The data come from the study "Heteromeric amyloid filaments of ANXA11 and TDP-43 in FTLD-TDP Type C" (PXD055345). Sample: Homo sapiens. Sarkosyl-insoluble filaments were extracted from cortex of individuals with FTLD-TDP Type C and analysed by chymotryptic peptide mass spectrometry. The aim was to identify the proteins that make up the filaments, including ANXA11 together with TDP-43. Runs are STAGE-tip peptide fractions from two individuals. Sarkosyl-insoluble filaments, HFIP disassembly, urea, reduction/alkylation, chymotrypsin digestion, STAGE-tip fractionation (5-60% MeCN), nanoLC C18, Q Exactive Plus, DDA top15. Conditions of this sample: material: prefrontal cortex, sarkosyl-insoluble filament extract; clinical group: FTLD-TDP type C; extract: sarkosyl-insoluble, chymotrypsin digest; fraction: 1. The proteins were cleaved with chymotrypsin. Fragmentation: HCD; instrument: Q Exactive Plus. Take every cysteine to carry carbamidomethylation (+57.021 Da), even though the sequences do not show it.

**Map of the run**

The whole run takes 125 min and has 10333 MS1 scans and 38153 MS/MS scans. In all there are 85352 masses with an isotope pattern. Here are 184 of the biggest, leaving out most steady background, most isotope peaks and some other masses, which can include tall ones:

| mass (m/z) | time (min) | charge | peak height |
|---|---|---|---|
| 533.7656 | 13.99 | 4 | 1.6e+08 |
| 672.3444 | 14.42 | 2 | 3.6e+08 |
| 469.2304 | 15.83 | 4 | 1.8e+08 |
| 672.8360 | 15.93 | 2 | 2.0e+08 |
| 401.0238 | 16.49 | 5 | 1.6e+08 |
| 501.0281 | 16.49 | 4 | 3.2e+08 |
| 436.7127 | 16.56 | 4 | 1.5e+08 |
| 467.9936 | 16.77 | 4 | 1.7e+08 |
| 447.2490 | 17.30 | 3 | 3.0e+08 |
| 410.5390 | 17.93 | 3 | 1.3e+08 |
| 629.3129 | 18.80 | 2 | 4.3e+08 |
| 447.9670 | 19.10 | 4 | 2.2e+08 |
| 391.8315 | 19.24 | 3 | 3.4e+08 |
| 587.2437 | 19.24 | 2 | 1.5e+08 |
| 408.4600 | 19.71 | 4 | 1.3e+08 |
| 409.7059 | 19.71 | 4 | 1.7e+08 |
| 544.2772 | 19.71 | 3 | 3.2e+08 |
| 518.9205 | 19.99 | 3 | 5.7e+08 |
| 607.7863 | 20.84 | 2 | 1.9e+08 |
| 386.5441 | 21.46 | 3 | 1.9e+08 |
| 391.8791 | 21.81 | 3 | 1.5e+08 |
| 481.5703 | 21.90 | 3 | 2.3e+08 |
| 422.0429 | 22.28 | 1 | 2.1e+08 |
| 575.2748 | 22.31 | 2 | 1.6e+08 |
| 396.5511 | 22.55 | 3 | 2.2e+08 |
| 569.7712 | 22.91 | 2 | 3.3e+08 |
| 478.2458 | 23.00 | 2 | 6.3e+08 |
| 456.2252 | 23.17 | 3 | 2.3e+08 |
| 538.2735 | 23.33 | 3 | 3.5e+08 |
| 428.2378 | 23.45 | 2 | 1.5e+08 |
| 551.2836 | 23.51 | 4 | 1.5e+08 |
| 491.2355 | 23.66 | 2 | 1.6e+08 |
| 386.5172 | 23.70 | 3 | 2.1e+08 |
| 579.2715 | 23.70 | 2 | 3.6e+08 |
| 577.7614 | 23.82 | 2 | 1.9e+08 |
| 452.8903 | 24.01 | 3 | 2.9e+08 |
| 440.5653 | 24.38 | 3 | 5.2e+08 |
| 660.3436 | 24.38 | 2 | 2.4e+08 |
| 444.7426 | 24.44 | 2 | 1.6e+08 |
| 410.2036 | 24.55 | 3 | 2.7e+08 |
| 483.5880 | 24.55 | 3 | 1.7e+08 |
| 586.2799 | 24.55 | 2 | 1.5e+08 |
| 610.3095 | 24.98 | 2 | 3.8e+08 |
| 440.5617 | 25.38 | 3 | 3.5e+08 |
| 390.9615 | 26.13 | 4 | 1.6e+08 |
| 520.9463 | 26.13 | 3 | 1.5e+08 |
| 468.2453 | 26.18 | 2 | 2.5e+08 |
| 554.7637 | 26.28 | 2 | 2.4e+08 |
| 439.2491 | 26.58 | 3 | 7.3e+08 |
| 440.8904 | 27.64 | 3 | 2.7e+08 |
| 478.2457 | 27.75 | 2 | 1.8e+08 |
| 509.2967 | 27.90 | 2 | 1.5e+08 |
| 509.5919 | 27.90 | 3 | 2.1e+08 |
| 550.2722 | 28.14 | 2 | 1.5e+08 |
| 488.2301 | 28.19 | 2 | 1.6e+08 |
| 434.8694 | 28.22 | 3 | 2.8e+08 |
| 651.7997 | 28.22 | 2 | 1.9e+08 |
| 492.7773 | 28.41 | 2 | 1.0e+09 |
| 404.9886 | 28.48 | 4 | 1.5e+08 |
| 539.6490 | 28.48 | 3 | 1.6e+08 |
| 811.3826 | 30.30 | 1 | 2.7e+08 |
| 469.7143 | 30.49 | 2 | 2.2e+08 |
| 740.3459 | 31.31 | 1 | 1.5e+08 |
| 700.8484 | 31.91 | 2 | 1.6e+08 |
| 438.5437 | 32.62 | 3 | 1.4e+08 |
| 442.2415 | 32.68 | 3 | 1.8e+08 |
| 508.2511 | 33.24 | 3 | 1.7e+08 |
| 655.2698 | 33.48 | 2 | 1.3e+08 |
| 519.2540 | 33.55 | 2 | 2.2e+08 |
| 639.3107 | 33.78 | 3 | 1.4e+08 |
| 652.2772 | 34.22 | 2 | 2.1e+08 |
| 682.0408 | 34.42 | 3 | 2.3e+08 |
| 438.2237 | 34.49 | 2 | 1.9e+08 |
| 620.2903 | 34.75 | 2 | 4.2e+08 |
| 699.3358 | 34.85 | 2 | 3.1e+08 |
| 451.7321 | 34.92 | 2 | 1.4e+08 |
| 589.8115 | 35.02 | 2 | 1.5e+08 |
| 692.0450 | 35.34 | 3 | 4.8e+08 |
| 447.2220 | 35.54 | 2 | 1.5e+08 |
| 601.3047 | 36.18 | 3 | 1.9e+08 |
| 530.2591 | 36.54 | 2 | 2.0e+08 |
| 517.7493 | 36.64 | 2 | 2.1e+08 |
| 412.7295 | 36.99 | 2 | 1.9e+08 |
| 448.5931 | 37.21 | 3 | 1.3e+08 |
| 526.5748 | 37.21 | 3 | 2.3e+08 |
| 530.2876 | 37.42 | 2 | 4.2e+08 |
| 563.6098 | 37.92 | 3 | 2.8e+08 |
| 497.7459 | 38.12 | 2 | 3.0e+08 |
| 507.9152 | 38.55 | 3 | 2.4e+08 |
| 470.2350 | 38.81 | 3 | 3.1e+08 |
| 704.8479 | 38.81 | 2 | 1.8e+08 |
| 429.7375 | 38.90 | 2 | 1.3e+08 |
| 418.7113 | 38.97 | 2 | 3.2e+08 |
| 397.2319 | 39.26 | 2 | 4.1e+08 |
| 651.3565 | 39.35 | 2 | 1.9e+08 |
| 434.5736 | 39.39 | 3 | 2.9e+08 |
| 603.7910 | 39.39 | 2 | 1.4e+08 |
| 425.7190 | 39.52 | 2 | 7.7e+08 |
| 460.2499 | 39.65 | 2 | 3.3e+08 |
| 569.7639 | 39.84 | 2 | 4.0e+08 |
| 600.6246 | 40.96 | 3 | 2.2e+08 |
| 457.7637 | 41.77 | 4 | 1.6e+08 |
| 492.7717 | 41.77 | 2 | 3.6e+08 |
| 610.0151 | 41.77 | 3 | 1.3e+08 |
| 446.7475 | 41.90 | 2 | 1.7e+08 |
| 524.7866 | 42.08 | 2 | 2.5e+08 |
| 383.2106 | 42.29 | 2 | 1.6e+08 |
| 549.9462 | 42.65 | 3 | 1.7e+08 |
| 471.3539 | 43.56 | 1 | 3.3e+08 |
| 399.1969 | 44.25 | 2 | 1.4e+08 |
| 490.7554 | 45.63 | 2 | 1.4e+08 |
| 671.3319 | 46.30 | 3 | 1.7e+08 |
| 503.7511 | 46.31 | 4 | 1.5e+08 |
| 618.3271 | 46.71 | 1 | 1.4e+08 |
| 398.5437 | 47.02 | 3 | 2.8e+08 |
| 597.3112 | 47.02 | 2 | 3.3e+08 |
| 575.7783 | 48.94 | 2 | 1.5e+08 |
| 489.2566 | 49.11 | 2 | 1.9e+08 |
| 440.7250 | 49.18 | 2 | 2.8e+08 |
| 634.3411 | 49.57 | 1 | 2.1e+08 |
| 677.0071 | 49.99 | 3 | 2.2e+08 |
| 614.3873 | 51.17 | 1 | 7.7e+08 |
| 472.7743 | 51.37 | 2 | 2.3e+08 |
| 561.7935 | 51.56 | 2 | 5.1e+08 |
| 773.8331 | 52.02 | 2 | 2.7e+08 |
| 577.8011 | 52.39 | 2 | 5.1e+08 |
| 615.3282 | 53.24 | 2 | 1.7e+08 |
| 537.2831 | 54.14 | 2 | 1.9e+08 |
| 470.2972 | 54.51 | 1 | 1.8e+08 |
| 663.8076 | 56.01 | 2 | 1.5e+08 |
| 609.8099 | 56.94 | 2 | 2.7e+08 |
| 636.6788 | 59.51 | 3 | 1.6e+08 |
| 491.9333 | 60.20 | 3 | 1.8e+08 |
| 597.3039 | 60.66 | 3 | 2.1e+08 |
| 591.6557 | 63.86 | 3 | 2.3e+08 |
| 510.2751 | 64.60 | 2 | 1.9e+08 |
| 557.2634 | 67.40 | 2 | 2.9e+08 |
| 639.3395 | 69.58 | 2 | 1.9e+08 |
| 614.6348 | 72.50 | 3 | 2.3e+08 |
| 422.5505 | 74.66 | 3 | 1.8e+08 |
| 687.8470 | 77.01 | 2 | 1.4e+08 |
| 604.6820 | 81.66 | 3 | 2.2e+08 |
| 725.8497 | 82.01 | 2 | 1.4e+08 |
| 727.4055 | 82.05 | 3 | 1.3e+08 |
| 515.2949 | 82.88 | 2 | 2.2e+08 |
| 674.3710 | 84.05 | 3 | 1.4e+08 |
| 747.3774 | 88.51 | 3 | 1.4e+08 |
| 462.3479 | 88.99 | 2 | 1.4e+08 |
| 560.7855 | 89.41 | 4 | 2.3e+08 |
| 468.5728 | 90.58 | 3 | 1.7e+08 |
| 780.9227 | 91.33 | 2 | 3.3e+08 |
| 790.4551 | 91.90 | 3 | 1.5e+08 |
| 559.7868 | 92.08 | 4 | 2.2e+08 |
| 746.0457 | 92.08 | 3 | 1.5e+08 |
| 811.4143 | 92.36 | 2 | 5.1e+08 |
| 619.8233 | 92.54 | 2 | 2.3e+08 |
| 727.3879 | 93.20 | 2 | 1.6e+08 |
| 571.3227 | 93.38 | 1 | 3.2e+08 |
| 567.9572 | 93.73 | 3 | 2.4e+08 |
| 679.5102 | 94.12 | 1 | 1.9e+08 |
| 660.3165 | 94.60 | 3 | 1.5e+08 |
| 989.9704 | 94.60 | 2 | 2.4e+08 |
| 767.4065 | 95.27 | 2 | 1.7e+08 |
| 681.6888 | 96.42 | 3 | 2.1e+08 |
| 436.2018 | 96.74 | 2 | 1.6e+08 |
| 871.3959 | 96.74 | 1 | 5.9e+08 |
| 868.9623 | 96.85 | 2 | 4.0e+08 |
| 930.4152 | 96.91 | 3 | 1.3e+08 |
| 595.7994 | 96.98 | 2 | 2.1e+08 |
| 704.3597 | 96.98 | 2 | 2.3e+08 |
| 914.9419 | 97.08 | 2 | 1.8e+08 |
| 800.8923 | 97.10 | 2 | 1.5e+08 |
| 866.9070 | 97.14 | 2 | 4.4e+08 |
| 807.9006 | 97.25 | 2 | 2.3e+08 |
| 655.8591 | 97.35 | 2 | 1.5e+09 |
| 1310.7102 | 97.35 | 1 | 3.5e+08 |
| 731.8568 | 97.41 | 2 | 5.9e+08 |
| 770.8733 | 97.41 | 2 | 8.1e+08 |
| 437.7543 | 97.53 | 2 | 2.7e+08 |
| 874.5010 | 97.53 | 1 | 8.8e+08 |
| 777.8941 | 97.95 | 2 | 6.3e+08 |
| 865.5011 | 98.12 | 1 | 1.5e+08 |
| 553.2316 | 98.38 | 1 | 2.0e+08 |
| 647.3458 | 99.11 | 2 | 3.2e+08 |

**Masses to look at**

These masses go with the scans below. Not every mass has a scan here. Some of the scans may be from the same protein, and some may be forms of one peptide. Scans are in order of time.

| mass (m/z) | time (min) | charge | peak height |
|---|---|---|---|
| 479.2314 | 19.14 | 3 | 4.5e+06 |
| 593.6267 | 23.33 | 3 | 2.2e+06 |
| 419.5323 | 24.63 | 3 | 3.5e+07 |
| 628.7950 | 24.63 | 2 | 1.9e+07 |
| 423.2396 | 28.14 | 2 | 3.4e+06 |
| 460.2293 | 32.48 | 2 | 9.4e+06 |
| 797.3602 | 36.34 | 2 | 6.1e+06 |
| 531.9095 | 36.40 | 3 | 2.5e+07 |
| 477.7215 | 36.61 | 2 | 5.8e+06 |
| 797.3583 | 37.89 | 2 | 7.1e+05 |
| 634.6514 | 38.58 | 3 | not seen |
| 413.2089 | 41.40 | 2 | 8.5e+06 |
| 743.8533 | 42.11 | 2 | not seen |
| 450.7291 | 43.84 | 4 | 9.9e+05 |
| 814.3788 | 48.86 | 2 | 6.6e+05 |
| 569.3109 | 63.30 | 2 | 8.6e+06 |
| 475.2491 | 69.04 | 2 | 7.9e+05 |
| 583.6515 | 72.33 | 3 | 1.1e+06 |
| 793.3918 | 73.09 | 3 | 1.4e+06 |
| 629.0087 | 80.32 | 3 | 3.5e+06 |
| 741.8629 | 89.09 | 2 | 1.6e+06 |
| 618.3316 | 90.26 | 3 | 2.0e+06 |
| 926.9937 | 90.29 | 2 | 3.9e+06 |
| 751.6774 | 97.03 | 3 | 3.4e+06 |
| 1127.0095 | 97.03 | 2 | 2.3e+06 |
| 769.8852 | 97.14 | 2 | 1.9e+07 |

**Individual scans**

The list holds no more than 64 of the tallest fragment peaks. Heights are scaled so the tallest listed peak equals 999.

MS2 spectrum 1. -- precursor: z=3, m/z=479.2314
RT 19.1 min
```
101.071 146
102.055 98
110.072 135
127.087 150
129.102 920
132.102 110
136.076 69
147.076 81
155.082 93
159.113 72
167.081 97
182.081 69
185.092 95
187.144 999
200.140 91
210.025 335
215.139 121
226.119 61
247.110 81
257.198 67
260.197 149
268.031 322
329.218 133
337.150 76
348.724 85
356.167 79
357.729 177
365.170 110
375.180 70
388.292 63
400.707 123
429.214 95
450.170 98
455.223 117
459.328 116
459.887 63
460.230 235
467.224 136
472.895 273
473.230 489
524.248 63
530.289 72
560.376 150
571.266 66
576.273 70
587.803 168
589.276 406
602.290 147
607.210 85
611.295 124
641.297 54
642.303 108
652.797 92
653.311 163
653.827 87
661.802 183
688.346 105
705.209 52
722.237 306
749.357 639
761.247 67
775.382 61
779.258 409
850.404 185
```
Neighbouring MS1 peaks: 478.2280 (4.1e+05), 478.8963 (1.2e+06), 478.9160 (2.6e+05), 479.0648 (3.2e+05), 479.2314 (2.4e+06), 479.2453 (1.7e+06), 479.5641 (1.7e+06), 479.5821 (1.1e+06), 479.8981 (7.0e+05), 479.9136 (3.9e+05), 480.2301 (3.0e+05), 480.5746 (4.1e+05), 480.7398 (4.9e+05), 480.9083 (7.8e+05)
Match: (pyro)-QDNHEDGPTAKKL 99%
From: X-ray repair cross-complementing protein 5 (XRCC5, P13010)
Assigned peaks:
132.10: y1
260.20: y2
388.29: y3
459.33: y4
560.38: y5
329.22: y6 2+
357.73: y7 2+
607.21: b5
722.24: b6
779.26: b7
652.80: b12 2+
348.72: y7-H2O 2+
653.83: y12-H2O 2+
705.21: b6-NH3
761.25: b7-H2O
473.23: precursor-H2O 3+
101.07: imm Q
102.06: imm E
110.07: imm H
Another precursor seems to contribute: TIENKTPQGREY (3+), giving y1 182.08, b2 215.14, y3 467.22, y4 524.25, y6 749.36, y7 850.40

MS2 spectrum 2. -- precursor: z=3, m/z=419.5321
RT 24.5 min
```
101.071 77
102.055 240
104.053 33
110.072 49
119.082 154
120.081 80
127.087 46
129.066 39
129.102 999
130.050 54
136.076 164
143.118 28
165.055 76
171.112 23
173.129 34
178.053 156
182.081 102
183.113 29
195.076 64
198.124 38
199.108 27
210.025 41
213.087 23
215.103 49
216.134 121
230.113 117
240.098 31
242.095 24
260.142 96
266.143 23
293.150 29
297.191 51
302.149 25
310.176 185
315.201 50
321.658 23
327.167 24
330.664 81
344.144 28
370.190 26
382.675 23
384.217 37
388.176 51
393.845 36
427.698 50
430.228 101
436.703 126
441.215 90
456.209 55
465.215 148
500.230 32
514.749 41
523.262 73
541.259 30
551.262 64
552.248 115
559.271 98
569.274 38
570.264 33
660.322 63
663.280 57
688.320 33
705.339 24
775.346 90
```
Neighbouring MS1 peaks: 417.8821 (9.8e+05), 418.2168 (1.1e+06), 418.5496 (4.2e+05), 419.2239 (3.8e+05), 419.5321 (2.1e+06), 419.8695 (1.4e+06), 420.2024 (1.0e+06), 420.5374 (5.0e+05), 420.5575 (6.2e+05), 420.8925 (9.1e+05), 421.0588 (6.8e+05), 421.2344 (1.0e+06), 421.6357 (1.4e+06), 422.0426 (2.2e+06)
Match: SKVDEEQMKY 99%
From: X-ray repair cross-complementing protein 5 (XRCC5, P13010)
Assigned peaks:
182.08: y1
310.18: y2
441.22: y3
569.27: y4
216.13: b2
315.20: b3
430.23: b4
559.27: b5
688.32: b6
293.15: y2-NH3
551.26: y4-H2O
552.25: y4-NH3
198.12: b2-H2O
199.11: b2-NH3
297.19: b3-H2O
541.26: b5-H2O
660.32: a6
344.14: internal-VDE
101.07: imm Q
102.06: imm E
104.05: imm M
136.08: imm Y

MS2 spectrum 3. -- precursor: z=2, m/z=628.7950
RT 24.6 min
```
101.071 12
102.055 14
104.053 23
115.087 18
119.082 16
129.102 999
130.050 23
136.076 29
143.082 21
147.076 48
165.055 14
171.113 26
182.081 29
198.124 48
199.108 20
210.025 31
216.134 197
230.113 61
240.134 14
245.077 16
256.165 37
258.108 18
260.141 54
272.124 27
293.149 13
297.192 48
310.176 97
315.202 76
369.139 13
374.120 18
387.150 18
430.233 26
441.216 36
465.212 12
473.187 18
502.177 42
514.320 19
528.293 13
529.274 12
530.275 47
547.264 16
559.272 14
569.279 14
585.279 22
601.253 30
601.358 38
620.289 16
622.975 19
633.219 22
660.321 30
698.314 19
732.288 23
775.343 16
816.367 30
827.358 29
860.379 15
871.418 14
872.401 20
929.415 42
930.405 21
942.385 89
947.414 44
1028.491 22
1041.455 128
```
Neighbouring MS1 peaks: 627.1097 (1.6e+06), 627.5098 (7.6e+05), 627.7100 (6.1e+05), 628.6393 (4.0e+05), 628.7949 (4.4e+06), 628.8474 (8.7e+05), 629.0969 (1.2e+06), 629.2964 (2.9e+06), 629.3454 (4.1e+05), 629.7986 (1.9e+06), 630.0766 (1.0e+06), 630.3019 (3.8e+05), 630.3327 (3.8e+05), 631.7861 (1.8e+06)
Same neutral mass as scan 2, at another charge and at about the same time. Shared peaks include scan 2's b2, b3, b4, b5, y1, y2, y3 and y4.
Match: SKVDEEQMKY 99%
From: X-ray repair cross-complementing protein 5 (XRCC5, P13010)
Assigned peaks:
182.08: y1
310.18: y2
441.22: y3
569.28: y4
698.31: y5
827.36: y6
942.39: y7
1041.46: y8
585.28: y9 2+
216.13: b2
315.20: b3
430.23: b4
559.27: b5
816.37: b7
947.41: b8
293.15: y2-NH3
198.12: b2-H2O
199.11: b2-NH3
297.19: b3-H2O
369.14: internal-EEQ-H2O
374.12: internal-DEE
387.15: internal-EEQ
473.19: internal-VDEE
502.18: internal-DEEQ
101.07: imm Q
102.06: imm E
104.05: imm M
136.08: imm Y

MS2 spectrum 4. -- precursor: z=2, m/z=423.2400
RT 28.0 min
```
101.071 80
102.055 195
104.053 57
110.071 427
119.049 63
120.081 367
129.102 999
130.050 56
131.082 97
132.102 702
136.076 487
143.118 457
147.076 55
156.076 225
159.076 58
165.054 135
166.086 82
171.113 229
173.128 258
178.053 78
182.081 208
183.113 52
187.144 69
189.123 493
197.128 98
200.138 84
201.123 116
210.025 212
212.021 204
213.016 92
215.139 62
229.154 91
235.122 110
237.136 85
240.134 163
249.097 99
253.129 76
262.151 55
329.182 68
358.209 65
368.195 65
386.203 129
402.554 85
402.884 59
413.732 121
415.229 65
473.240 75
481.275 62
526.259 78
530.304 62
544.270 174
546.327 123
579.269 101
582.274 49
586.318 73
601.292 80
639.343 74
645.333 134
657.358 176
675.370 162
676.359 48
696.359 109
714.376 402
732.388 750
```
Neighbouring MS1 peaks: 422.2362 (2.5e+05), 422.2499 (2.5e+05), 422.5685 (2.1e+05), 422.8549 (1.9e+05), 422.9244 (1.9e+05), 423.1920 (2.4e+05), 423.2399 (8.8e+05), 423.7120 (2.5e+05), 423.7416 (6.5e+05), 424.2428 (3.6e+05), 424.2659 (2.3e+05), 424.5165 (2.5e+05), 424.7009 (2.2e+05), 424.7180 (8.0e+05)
Match: LGEKASAGL 99%
From: Complement C4-B (C4B, P0C0L5) (or a close relative)
Assigned peaks:
132.10: y1
189.12: y2
546.33: y6
675.37: y7
732.39: y8
171.11: b2
586.32: b6
657.36: b7
329.18: b7 2+
714.38: b8
481.28: b5-H2O
639.34: b7-H2O
696.36: b8-H2O
143.12: a2
358.21: internal-KASA
386.20: internal-GEKA
102.06: imm E

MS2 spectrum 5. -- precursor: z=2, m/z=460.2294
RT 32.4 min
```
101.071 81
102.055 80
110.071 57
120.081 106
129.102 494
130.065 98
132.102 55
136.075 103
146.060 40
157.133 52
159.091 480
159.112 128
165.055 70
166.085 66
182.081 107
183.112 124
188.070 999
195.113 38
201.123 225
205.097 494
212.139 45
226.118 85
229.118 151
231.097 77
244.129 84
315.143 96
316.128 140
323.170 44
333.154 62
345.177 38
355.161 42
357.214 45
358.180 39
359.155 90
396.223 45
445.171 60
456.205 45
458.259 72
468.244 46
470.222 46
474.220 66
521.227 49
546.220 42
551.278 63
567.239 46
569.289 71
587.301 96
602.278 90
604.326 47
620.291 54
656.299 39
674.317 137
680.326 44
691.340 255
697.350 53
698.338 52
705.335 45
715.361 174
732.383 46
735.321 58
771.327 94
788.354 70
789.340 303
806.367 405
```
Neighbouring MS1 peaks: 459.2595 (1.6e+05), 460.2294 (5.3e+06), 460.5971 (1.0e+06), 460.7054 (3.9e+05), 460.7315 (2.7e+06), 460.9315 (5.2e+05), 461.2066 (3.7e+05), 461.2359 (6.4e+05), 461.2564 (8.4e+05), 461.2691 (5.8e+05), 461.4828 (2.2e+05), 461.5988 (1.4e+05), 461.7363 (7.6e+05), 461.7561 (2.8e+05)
Match: LDKTEQW 99%
From: Complement C4-B (C4B, P0C0L5) (or a close relative)
Assigned peaks:
205.10: y1
333.15: y2
691.34: y5
806.37: y6
229.12: b2
357.21: b3
458.26: b4
587.30: b5
715.36: b6
358.18: b6 2+
315.14: y2-H2O
316.13: y2-NH3
445.17: y3-NH3
546.22: y4-NH3
674.32: y5-NH3
788.35: y6-H2O
789.34: y6-NH3
569.29: b5-H2O
697.35: b6-H2O
698.34: b6-NH3
201.12: a2
231.10: internal-TE
244.13: internal-DK
345.18: internal-DKT
359.16: internal-TEQ
474.22: internal-DKTE
101.07: imm Q
102.06: imm E
159.09: imm W

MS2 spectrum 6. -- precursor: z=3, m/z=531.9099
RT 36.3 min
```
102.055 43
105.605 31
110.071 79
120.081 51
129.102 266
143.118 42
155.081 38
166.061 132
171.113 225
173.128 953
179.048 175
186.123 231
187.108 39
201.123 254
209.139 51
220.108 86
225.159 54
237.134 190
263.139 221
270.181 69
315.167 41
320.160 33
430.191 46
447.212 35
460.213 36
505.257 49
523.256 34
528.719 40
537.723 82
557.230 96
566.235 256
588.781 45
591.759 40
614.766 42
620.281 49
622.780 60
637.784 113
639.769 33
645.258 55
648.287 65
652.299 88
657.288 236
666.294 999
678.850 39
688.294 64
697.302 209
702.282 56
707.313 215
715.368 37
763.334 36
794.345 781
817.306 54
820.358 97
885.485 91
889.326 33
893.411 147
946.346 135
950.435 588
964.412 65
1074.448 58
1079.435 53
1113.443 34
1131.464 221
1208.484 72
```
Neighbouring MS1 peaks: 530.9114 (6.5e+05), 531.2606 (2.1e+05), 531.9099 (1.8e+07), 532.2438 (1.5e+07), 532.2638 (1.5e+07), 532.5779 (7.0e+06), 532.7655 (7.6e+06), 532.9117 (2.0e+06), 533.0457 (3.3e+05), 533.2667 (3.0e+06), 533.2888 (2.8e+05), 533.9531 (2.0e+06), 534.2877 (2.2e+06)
Match: SLGKEDGSGDRGDGPF 99%
From: X-ray repair cross-complementing protein 5 (XRCC5, P13010)
Assigned peaks:
263.14: y2
320.16: y3
763.33: y7
820.36: y8
964.41: y10
1079.44: y11
1208.48: y12
697.30: y14 2+
201.12: b2
637.78: b13 2+
666.29: b14 2+
688.29: y14-H2O 2+
657.29: b14-H2O 2+
173.13: a2
315.17: internal-GKE
430.19: internal-GKED
102.06: imm E
120.08: imm F

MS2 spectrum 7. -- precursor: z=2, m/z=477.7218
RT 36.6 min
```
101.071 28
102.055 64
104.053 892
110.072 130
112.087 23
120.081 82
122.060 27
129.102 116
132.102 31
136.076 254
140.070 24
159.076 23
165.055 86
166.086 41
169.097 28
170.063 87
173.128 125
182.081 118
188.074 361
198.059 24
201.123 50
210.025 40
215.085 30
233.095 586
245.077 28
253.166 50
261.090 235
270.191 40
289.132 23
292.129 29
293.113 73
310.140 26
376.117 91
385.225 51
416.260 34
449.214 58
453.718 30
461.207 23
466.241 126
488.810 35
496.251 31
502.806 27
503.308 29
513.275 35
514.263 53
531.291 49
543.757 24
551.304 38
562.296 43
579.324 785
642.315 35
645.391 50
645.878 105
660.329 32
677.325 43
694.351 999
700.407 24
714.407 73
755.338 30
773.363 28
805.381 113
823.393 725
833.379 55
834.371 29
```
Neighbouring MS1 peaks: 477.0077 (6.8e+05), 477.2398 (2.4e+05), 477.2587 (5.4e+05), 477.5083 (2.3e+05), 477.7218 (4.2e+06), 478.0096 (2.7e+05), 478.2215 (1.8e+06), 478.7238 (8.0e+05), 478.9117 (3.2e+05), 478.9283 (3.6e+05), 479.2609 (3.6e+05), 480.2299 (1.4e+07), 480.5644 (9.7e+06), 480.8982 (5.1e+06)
Match: MEDLRQY 99%
From: X-ray repair cross-complementing protein 5 (XRCC5, P13010)
Assigned peaks:
182.08: y1
310.14: y2
466.24: y3
579.32: y4
694.35: y5
823.39: y6
261.09: b2
376.12: b3
773.36: b6
292.13: y2-H2O
293.11: y2-NH3
449.21: y3-NH3
562.30: y4-NH3
677.33: y5-NH3
805.38: y6-H2O
233.10: a2
245.08: internal-ED
270.19: internal-LR
513.28: internal-DLRQ
514.26: internal-EDLR
101.07: imm Q
102.06: imm E
104.05: imm M
112.09: imm R-NH3
136.08: imm Y

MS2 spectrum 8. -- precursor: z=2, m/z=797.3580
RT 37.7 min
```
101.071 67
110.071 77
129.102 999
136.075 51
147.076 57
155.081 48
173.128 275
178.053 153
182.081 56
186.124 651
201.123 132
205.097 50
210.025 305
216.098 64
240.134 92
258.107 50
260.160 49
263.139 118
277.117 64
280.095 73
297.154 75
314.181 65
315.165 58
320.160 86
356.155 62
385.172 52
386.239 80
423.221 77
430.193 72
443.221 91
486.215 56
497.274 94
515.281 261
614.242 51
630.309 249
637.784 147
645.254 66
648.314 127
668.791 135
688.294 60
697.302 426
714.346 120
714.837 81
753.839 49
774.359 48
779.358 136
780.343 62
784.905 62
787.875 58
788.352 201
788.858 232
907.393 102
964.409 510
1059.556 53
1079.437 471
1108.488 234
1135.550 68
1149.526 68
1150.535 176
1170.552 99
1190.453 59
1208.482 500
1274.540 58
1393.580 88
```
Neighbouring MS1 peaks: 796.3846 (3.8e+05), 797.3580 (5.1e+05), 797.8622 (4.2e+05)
Same neutral mass as scan 6, in a different charge state. Shared peaks include that scan's b2, b13 2+, y2, y3, y10, y11, y12 and y14 2+.
Match: SLGKEDGSGDRGDGPF 99%
From: X-ray repair cross-complementing protein 5 (XRCC5, P13010)
Assigned peaks:
263.14: y2
320.16: y3
648.31: y6
907.39: y9
964.41: y10
1079.44: y11
1208.48: y12
668.79: y13 2+
697.30: y14 2+
753.84: y15 2+
201.12: b2
386.24: b4
515.28: b5
630.31: b6
774.36: b8
637.78: b13 2+
688.29: y14-H2O 2+
240.13: b3-H2O
497.27: b5-H2O
173.13: a2
788.35: precursor-H2O 2+
155.08: internal-GP
186.12: internal-GK
297.15: internal-GKE-H2O
315.17: internal-GKE
430.19: internal-GKED
788.86: precursor-H2O 2+ iso1

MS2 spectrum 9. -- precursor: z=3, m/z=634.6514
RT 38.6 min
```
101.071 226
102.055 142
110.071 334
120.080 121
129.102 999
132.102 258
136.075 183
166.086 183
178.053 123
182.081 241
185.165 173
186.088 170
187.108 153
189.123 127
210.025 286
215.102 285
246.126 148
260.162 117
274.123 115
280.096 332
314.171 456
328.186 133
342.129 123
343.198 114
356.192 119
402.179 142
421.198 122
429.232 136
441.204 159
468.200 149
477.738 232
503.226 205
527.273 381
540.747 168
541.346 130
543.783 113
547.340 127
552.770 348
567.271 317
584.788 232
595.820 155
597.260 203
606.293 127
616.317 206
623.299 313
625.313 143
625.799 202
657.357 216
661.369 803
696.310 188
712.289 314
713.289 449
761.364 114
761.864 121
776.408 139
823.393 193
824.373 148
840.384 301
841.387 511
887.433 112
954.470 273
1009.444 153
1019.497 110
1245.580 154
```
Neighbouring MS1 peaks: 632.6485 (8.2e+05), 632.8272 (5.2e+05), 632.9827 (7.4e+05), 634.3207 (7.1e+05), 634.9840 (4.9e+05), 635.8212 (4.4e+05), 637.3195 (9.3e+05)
Match: KQGIETPEDQNDLRKM 90%
From: Splicing factor 1 (SF1, Q15637)
Assigned peaks:
547.34: y4
776.41: y6
1019.50: y8
1245.58: y10
623.30: y10 2+
823.39: y14 2+
887.43: y15 2+
657.36: b6
120.08: b2-H2O 2+
101.07: imm Q
102.06: imm E

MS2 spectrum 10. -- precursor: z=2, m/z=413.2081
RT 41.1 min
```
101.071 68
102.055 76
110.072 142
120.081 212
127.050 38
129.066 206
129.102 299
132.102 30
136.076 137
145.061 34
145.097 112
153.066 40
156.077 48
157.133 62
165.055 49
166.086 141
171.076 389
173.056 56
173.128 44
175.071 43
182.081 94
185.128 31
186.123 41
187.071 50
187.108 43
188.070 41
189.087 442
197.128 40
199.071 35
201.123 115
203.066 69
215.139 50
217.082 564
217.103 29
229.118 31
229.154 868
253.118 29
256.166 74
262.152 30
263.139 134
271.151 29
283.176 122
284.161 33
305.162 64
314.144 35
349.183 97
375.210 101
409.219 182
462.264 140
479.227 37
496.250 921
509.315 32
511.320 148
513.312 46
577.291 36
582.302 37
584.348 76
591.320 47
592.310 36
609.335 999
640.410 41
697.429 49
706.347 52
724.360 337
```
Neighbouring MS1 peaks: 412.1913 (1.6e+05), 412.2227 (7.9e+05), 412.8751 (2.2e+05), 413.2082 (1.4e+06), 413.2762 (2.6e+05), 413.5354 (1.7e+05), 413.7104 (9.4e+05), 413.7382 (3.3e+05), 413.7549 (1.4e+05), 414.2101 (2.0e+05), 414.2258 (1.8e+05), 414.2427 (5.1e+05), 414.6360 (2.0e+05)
Match: TDLSSRF 99%
From: X-ray repair cross-complementing protein 5 (XRCC5, P13010)
Assigned peaks:
166.09: y1
409.22: y3
496.25: y4
609.34: y5
724.36: y6
217.08: b2
305.16: y2-NH3
479.23: y4-NH3
591.32: y5-H2O
592.31: y5-NH3
706.35: y6-H2O
199.07: b2-H2O
189.09: a2
173.13: internal-LS-CO
175.07: internal-SS
201.12: internal-LS
229.12: internal-DL
120.08: imm F

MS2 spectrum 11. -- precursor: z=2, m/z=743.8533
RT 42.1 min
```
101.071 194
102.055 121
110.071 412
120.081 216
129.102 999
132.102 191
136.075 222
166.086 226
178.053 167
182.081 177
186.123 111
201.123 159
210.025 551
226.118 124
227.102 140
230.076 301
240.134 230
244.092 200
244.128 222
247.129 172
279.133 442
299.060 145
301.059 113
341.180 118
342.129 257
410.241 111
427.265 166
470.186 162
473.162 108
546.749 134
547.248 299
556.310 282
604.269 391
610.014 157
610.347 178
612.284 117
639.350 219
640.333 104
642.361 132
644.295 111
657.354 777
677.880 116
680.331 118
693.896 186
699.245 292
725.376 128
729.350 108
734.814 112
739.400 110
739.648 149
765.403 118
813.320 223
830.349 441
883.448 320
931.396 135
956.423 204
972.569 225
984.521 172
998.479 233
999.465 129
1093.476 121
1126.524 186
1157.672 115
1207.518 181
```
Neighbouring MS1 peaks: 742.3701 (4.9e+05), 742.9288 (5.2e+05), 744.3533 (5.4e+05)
Compared with scan 9, this peptide measures about 415.24 Da lighter. Recurring here: that scan's b6. Shifted by that mass: that scan's y4 to 132.10 (y1 here), y10 to 830.35 (y7 here).
Match: KQGIETPEDQNDL 99%
From: Splicing factor 1 (SF1, Q15637)
Assigned peaks:
132.10: y1
247.13: y2
830.35: y7
931.40: y8
427.27: b4
556.31: b5
657.35: b6
883.45: b8
998.48: b9
1126.52: b10
813.32: y7-NH3
240.13: b2-NH3
410.24: b4-NH3
639.35: b6-H2O
640.33: b6-NH3
612.28: b11-NH3 2+
342.13: internal-PED
470.19: internal-PEDQ
473.16: internal-DQND
101.07: imm Q
102.06: imm E

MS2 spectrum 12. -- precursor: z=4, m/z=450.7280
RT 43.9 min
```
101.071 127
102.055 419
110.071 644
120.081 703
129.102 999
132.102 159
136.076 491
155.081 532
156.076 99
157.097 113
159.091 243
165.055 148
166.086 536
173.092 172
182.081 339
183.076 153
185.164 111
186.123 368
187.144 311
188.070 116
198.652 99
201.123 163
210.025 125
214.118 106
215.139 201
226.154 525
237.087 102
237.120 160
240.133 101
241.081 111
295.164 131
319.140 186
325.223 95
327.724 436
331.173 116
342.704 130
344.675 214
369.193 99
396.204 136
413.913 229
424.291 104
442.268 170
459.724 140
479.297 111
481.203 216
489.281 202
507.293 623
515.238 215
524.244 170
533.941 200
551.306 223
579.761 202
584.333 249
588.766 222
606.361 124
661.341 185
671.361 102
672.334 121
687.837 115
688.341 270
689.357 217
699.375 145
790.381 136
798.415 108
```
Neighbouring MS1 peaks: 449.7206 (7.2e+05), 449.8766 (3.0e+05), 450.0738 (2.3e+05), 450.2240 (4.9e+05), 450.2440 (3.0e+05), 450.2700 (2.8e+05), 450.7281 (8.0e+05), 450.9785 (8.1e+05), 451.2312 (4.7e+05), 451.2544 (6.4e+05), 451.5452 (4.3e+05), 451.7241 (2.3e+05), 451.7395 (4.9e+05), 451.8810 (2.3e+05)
Match: EAPKVVEEQESRVHY 99%
From: Complement C4-B (C4B, P0C0L5) (or a close relative)
Assigned peaks:
182.08: y1
319.14: y2
661.34: y5
331.17: y5 2+
790.38: y6
459.72: y7 2+
524.24: y8 2+
588.77: y9 2+
687.84: y11 2+
533.94: y13 3+
515.24: y8-H2O 2+
579.76: y9-H2O 2+
183.08: b2-H2O
507.29: b5-H2O
606.36: b6-H2O
102.06: a1
173.09: a2
325.22: internal-PKV
424.29: internal-PKVV
101.07: imm Q
110.07: imm H
136.08: imm Y

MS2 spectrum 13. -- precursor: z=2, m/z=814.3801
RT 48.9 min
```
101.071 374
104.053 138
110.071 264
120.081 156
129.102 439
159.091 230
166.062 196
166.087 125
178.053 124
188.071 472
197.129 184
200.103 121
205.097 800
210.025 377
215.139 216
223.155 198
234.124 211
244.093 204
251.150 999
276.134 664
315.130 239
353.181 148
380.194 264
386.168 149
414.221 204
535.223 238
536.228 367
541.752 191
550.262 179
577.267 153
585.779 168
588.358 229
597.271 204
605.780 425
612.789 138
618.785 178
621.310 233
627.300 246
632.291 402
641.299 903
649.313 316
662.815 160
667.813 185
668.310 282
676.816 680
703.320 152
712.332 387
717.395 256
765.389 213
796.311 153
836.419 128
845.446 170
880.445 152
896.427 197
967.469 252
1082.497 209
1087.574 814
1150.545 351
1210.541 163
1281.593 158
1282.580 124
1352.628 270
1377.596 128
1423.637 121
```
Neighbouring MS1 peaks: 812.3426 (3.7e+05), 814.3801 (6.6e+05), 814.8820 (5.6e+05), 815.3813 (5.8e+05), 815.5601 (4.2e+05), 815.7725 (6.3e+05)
Match: LHEGKAEMADQAAAW 99%
From: Complement C4-B (C4B, P0C0L5)
Assigned peaks:
205.10: y1
276.13: y2
1377.60: y13
251.15: b2
380.19: b3
765.39: b7
896.43: b8
967.47: b9
1082.50: b10
541.75: b10 2+
1210.54: b11
605.78: b11 2+
1281.59: b12
641.30: b12 2+
1352.63: b13
676.82: b13 2+
712.33: b14 2+
597.27: b11-NH3 2+
632.29: b12-H2O 2+
667.81: b13-H2O 2+
668.31: b13-NH3 2+
703.32: b14-H2O 2+
223.16: a2
200.10: internal-QA
244.09: internal-DQ
315.13: internal-ADQ
386.17: internal-ADQA
101.07: imm Q
104.05: imm M
110.07: imm H
159.09: imm W

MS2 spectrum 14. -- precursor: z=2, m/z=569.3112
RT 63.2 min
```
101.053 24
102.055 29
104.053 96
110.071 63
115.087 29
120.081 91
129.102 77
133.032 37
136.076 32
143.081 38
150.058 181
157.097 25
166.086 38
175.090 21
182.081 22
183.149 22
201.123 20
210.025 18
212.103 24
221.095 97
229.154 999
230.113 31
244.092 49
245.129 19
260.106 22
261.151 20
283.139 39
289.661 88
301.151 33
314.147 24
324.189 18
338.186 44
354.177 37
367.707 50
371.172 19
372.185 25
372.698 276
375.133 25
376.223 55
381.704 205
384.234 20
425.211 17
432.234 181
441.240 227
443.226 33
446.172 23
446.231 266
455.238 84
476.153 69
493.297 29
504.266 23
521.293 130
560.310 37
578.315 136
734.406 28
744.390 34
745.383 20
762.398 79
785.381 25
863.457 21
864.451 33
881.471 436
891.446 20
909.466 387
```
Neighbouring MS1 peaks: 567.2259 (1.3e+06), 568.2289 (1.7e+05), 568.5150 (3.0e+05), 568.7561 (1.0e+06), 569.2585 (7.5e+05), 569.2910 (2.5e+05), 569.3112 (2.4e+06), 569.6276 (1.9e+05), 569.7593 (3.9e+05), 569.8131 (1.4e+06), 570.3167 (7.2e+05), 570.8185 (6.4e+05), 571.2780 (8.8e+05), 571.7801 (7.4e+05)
Match: RLGGHGPSFPL 99%
From: X-ray repair cross-complementing protein 5 (XRCC5, P13010)
Assigned peaks:
229.15: y2
376.22: y3
560.31: y5
384.23: b4
521.29: b5
261.15: b5 2+
578.32: b6
289.66: b6 2+
338.19: b7 2+
762.40: b8
381.70: b8 2+
909.47: b9
455.24: b9 2+
504.27: b5-NH3
744.39: b8-H2O
372.70: b8-H2O 2+
446.23: b9-H2O 2+
493.30: a5
734.41: a8
881.47: a9
245.13: internal-FP
110.07: imm H
120.08: imm F

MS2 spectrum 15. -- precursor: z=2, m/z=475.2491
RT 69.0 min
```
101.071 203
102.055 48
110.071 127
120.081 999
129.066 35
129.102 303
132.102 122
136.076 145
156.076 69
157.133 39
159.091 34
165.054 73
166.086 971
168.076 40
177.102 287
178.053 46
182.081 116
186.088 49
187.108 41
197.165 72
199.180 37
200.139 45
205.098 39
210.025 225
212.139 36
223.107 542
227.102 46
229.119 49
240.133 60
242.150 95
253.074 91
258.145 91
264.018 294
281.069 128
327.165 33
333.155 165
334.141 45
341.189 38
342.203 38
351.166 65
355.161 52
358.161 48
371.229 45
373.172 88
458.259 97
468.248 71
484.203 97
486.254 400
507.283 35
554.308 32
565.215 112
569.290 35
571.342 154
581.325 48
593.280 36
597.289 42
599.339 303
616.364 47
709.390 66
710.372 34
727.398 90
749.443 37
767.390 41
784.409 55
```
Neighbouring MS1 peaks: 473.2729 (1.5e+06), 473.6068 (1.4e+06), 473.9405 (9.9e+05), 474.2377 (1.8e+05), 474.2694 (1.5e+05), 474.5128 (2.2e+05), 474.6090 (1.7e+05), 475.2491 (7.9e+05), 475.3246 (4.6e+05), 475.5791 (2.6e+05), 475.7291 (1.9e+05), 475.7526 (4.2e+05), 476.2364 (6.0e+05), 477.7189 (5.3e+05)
Match: KEDIIQGF 90%
From: X-ray repair cross-complementing protein 5 (XRCC5, P13010)
Assigned peaks:
166.09: y1
223.11: y2
351.17: y3
258.15: b2
373.17: b3
486.25: b4
599.34: b5
727.40: b6
205.10: y2-H2O
333.16: y3-H2O
334.14: y3-NH3
240.13: b2-H2O
355.16: b3-H2O
468.25: b4-H2O
581.33: b5-H2O
709.39: b6-H2O
710.37: b6-NH3
767.39: b7-NH3
458.26: a4
571.34: a5
186.09: internal-QG
229.12: internal-DI
242.15: internal-IQ
342.20: internal-DII
358.16: internal-EDI
101.07: imm Q
102.06: imm E
120.08: imm F

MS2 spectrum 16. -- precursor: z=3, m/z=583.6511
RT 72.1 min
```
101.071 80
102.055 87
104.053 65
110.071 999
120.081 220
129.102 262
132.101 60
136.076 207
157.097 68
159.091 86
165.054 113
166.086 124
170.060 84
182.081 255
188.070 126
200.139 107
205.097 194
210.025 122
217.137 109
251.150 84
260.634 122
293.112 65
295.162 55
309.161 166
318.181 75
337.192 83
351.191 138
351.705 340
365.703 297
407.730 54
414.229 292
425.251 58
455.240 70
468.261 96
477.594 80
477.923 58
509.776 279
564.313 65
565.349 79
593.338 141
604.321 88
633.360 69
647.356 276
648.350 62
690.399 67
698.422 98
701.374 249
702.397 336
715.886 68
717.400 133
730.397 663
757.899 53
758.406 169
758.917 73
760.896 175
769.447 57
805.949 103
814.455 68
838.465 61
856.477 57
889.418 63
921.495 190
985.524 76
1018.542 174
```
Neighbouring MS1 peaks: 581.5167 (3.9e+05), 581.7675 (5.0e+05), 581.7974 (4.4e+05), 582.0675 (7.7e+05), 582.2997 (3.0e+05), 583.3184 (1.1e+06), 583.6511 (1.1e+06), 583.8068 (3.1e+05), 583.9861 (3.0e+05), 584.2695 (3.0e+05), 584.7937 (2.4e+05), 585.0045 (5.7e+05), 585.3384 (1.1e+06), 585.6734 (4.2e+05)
Match: HPREPLPPIQQHIW via the M+1 peak 99%
From: X-ray repair cross-complementing protein 5 (XRCC5, P13010)
Assigned peaks:
205.10: y1
318.18: y2
455.24: y3
921.50: y7
1018.54: y8
509.78: y8 2+
805.95: y13 2+
260.63: b4 2+
309.16: b5 2+
730.40: b6
365.70: b6 2+
414.23: b7 2+
647.36: b11 2+
715.89: b12 2+
251.15: internal-HI
564.31: internal-PPIQQ
593.34: internal-PREPL
604.32: internal-PIQQH
701.37: internal-PPIQQH
717.40: internal-PIQQHI
101.07: imm Q
102.06: imm E
110.07: imm H
159.09: imm W

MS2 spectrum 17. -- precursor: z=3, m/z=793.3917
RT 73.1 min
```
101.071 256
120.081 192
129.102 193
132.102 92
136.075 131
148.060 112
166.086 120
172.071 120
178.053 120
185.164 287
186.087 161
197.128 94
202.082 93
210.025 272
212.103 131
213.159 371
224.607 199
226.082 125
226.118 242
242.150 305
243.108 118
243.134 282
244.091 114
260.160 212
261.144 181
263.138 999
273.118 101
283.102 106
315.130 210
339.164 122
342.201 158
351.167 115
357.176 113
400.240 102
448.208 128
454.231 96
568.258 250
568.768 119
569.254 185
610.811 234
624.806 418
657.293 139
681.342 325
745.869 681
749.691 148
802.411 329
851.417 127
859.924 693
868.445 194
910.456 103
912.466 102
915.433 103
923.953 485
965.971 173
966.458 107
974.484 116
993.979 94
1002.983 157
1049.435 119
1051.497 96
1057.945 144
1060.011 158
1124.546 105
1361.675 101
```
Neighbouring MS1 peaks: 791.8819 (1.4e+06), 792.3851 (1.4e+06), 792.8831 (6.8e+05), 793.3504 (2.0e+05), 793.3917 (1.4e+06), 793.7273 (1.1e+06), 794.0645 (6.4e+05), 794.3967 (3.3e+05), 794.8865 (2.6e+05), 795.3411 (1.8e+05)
Match: ANEVNAHRDQIIELDQTGNQL 99%
From: Microtubule-actin cross-linking factor 1, isoforms 1/2/3/4/5 (MACF1, Q9UPN3)
Assigned peaks:
132.10: y1
260.16: y2
186.09: b2
315.13: b3
568.26: b10 2+
624.81: b11 2+
1361.68: b12
681.34: b12 2+
745.87: b13 2+
802.41: b14 2+
859.92: b15 2+
923.95: b16 2+
974.48: b17 2+
1002.98: b18 2+
1060.01: b19 2+
242.15: y2-H2O
243.13: y2-NH3
357.18: y3-NH3
851.42: b15-NH3 2+
915.43: b16-NH3 2+
965.97: b17-NH3 2+
993.98: b18-H2O 2+
1051.50: b19-NH3 2+
172.07: internal-GN
226.08: internal-NE-H2O
243.11: internal-NQ
244.09: internal-NE
273.12: internal-TGN
101.07: imm Q

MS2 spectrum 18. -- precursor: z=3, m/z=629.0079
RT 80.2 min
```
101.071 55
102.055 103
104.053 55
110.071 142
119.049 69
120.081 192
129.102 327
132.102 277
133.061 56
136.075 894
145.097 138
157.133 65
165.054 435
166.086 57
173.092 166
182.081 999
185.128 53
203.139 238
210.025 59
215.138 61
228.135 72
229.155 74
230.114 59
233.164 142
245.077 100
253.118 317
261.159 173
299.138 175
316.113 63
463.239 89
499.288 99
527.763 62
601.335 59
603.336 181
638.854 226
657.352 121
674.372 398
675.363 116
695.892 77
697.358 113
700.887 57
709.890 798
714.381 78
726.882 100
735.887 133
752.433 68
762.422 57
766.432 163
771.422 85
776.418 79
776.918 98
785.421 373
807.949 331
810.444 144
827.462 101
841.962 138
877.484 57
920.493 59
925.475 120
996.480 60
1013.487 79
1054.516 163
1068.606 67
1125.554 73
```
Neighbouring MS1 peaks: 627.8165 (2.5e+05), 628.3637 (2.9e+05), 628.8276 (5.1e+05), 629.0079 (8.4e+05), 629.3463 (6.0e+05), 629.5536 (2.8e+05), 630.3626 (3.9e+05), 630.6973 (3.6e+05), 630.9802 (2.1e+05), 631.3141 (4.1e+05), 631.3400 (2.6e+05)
Match: LGEKASAGLLGAHAAAITAY 99%
From: Complement C4-B (C4B, P0C0L5) (or a close relative)
Assigned peaks:
182.08: y1
253.12: y2
499.29: b5
657.35: b7
714.38: b8
827.46: b9
1068.61: b12
603.34: b13 2+
638.85: b14 2+
674.37: b15 2+
709.89: b16 2+
766.43: b17 2+
700.89: b16-H2O 2+
807.95: b18-H2O 2+
145.10: internal-TA-CO
157.13: internal-AI-CO
173.09: internal-TA
185.13: internal-AI
215.14: internal-IT
230.11: internal-ASA
102.06: imm E
110.07: imm H
136.08: imm Y

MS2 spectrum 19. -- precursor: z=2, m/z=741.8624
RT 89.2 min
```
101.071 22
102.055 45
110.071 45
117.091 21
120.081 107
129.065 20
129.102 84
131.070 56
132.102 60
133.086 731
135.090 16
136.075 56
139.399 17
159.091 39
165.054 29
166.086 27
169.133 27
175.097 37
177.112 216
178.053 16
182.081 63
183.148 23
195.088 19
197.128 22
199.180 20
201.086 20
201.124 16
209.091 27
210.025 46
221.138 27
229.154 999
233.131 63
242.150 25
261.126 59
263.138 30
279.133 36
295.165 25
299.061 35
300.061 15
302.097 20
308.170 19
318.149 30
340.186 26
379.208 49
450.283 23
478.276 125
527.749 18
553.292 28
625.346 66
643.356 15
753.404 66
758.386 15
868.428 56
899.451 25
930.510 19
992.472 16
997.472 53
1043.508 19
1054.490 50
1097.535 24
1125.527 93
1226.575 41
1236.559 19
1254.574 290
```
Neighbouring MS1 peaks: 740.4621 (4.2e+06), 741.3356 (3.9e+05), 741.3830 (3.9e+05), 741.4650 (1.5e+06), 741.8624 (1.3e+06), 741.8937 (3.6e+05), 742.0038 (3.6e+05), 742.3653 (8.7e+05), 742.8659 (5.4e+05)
Match: HGLAVFQDEGAEPL 99%
From: Complement C4-B (C4B, P0C0L5) (or a close relative)
Assigned peaks:
132.10: y1
229.15: y2
195.09: b2
308.17: b3
379.21: b4
478.28: b5
625.35: b6
753.40: b7
868.43: b8
997.47: b9
1054.49: b10
527.75: b10 2+
1125.53: b11
1254.57: b12
340.19: y3-H2O
1236.56: b12-H2O
450.28: a5
1097.54: a11
1226.58: a12
129.07: internal-GA
201.09: internal-AE
242.15: internal-GLA
302.10: internal-DEG
101.07: imm Q
102.06: imm E
110.07: imm H
120.08: imm F

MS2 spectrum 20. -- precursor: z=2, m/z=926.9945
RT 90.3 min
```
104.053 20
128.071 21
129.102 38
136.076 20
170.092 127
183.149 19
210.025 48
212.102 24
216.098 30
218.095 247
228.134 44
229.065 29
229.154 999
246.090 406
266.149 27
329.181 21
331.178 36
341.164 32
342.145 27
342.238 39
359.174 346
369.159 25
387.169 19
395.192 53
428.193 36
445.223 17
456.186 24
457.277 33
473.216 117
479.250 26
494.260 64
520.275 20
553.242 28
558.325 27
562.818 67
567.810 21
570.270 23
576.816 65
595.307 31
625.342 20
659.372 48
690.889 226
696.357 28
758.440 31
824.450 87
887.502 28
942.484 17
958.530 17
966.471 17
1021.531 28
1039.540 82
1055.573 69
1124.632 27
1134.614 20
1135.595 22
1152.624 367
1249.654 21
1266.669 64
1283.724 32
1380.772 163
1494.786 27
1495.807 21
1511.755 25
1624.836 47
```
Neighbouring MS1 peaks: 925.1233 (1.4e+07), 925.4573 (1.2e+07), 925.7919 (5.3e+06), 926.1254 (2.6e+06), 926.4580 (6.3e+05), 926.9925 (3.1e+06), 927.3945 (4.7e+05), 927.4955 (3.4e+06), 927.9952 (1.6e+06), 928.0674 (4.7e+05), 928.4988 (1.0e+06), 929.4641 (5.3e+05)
Match: NMLNPPAEVTTKSQIPL 99%
From: X-ray repair cross-complementing protein 5 (XRCC5, P13010)
Assigned peaks:
229.15: y2
342.24: y3
558.33: y10 2+
1283.72: y12
1380.77: y13
690.89: y13 2+
246.09: b2
359.17: b3
473.22: b4
570.27: b5
966.47: b9
1511.76: b14
1624.84: b15
229.07: b2-NH3
341.16: b3-H2O
342.15: b3-NH3
456.19: b4-NH3
553.24: b5-NH3
218.10: a2
331.18: a3
445.22: a4
212.10: internal-NP
216.10: internal-SQ
228.13: internal-LN
266.15: internal-PPA
329.18: internal-SQI
395.19: internal-PPAE
457.28: internal-KSQI
494.26: internal-PPAEV
595.31: internal-PPAEVT
104.05: imm M

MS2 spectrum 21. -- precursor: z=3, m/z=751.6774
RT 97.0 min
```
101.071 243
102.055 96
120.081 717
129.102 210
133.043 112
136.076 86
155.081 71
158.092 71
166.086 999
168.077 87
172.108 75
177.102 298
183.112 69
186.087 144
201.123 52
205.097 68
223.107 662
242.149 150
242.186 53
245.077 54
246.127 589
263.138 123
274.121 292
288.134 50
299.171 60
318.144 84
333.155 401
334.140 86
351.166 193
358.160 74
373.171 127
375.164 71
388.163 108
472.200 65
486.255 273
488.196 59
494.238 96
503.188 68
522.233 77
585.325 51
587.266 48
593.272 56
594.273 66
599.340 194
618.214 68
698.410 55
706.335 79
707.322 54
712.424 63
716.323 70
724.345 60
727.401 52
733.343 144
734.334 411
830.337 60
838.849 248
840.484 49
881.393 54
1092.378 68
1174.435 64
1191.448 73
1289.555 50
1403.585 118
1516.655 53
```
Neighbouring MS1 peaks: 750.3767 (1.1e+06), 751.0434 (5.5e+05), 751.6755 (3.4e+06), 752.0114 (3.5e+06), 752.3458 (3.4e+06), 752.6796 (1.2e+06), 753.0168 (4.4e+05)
Compared with scan 15, this peptide measures about 1303.53 Da heavier. Recurring here: that scan's y1, y2 and y3.
Match: CLNDDDETEVLKEDIIQGF 99%
From: X-ray repair cross-complementing protein 5 (XRCC5, P13010)
Assigned peaks:
166.09: y1
223.11: y2
351.17: y3
274.12: b2
388.16: b3
503.19: b4
618.21: b5
1092.38: b9
1191.45: b10
838.85: b14 2+
205.10: y2-H2O
333.16: y3-H2O
334.14: y3-NH3
830.34: b14-NH3 2+
133.04: a1
246.13: a2
158.09: internal-QG-CO
186.09: internal-QG
242.15: internal-IQ
242.19: internal-LK
245.08: internal-DE
299.17: internal-IQG
358.16: internal-EDI
373.17: internal-KED
486.26: internal-LKED
101.07: imm Q
102.06: imm E
120.08: imm F

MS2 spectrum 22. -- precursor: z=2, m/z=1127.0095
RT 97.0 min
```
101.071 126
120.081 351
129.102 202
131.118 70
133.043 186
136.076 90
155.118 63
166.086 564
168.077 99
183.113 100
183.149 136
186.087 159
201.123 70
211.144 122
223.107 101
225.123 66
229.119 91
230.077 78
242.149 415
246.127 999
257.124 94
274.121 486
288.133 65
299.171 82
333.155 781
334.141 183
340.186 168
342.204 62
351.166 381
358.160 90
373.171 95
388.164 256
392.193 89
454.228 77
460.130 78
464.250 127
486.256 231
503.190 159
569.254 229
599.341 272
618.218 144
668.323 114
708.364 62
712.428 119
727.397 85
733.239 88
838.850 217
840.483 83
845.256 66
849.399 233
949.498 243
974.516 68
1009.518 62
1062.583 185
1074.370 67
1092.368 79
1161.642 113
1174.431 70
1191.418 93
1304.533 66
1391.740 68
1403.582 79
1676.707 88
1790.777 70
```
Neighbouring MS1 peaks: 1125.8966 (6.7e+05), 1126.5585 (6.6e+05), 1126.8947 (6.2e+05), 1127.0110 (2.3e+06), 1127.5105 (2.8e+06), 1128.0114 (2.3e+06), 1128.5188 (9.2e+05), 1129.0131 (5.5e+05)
The same neutral mass as scan 21, at another charge and at about the same time. Recurring here: that scan's b3, b4, b5, b9, b14 2+, y1, y2 and y3.
Match: CLNDDDETEVLKEDIIQGF 99%
From: X-ray repair cross-complementing protein 5 (XRCC5, P13010)
Assigned peaks:
166.09: y1
223.11: y2
351.17: y3
464.25: y4
949.50: y8
1062.58: y9
1161.64: y10
1391.74: y12
274.12: b2
388.16: b3
503.19: b4
618.22: b5
733.24: b6
1092.37: b9
1304.53: b11
1676.71: b14
838.85: b14 2+
333.16: y3-H2O
334.14: y3-NH3
845.26: b7-NH3
1074.37: b9-H2O
133.04: a1
246.13: a2
186.09: internal-QG
201.12: internal-EV-CO
229.12: internal-EV
230.08: internal-ND
242.15: internal-IQ
299.17: internal-IQG
342.20: internal-EVL
358.16: internal-EDI
373.17: internal-KED
460.13: internal-NDDD
486.26: internal-LKED
101.07: imm Q
120.08: imm F

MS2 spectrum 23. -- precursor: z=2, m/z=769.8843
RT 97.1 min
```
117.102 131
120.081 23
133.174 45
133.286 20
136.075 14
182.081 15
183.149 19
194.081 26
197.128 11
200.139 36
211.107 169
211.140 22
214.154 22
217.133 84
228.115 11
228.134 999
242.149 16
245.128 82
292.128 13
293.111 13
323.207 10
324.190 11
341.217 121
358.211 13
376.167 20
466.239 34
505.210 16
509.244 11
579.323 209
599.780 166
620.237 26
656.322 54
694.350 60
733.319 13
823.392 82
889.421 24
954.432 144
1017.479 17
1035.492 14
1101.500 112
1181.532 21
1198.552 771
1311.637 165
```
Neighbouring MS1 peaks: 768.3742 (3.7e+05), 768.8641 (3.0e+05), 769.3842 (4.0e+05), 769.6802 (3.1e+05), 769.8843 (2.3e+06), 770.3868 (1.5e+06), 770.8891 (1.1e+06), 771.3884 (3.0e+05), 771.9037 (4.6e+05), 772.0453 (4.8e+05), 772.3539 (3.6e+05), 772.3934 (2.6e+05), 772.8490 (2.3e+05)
Compared with scan 7, the neutral mass is about 584.33 Da heavier. Recurring here: that scan's y1, y3, y4, y5 and y6.
Match: VQLPFMEDLRQY 99%
From: X-ray repair cross-complementing protein 5 (XRCC5, P13010)
Assigned peaks:
182.08: y1
466.24: y3
579.32: y4
694.35: y5
823.39: y6
954.43: y7
1101.50: y8
1198.55: y9
599.78: y9 2+
1311.64: y10
656.32: y10 2+
228.13: b2
341.22: b3
292.13: y2-H2O
293.11: y2-NH3
1181.53: y9-NH3
211.11: b2-NH3
323.21: b3-H2O
324.19: b3-NH3
200.14: a2
214.15: internal-QL-CO
217.13: internal-PF-CO
242.15: internal-QL
245.13: internal-PF
358.21: internal-LPF
376.17: internal-PFM
505.21: internal-PFME
620.24: internal-PFMED
733.32: internal-PFMEDL
120.08: imm F
136.08: imm Y

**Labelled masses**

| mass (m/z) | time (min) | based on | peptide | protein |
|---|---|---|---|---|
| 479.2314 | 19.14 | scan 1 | (pyro)-QDNHEDGPTAKKL | XRCC5 |
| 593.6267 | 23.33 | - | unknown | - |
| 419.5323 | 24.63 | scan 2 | SKVDEEQMKY | XRCC5 |
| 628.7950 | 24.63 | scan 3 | SKVDEEQMKY | XRCC5 |
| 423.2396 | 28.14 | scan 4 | LGEKASAGL | C4B (or a close relative) |
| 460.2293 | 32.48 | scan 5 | LDKTEQW | C4B (or a close relative) |
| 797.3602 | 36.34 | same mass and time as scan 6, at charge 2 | SLGKEDGSGDRGDGPF | XRCC5 |
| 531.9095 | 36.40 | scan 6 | SLGKEDGSGDRGDGPF | XRCC5 |
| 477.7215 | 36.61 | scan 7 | MEDLRQY | XRCC5 |
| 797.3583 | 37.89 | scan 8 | SLGKEDGSGDRGDGPF | XRCC5 |
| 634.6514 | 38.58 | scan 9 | KQGIETPEDQNDLRKM | SF1 |
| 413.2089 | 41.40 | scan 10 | TDLSSRF | XRCC5 |
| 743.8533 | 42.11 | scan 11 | KQGIETPEDQNDL | SF1 |
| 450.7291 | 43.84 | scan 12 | EAPKVVEEQESRVHY | C4B (or a close relative) |
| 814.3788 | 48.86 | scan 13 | LHEGKAEMADQAAAW | C4B |
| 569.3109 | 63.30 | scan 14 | RLGGHGPSFPL | XRCC5 |
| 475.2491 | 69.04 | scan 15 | KEDIIQGF | XRCC5 |
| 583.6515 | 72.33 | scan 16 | HPREPLPPIQQHIW via the M+1 peak | XRCC5 |
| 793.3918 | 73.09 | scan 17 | ANEVNAHRDQIIELDQTGNQL | MACF1 |
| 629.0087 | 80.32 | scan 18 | LGEKASAGLLGAHAAAITAY | C4B (or a close relative) |
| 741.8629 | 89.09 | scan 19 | HGLAVFQDEGAEPL | C4B (or a close relative) |
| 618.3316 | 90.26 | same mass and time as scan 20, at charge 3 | NMLNPPAEVTTKSQIPL | XRCC5 |
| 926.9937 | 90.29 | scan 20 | NMLNPPAEVTTKSQIPL | XRCC5 |
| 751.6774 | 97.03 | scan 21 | CLNDDDETEVLKEDIIQGF | XRCC5 |
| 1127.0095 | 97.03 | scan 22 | CLNDDDETEVLKEDIIQGF | XRCC5 |
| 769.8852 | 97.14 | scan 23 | VQLPFMEDLRQY | XRCC5 |

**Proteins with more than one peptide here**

- Scans 1, 2, 3, 6, 7, 8, 10, 14, 15, 16, 20, 21, 22 and 23: 11 peptides of X-ray repair cross-complementing protein 5 (XRCC5, P13010). These scans cover residues 136-142, 168-194, 296-314, 324-333, 422-433, 500-530 and 555-567 of its 732 residues.
- Scans 4, 5, 12, 13, 18 and 19: 6 peptides of Complement C4-B (C4B, P0C0L5). These scans cover residues 1028-1034, 1151-1164, 1179-1198, 1274-1288 and 1454-1468 of its 1744 residues. 5 of the peptides could also come from a close relative.
- Scans 9 and 11: 2 peptides of Splicing factor 1 (SF1, Q15637). These scans cover residues 227-242 of its 639 residues.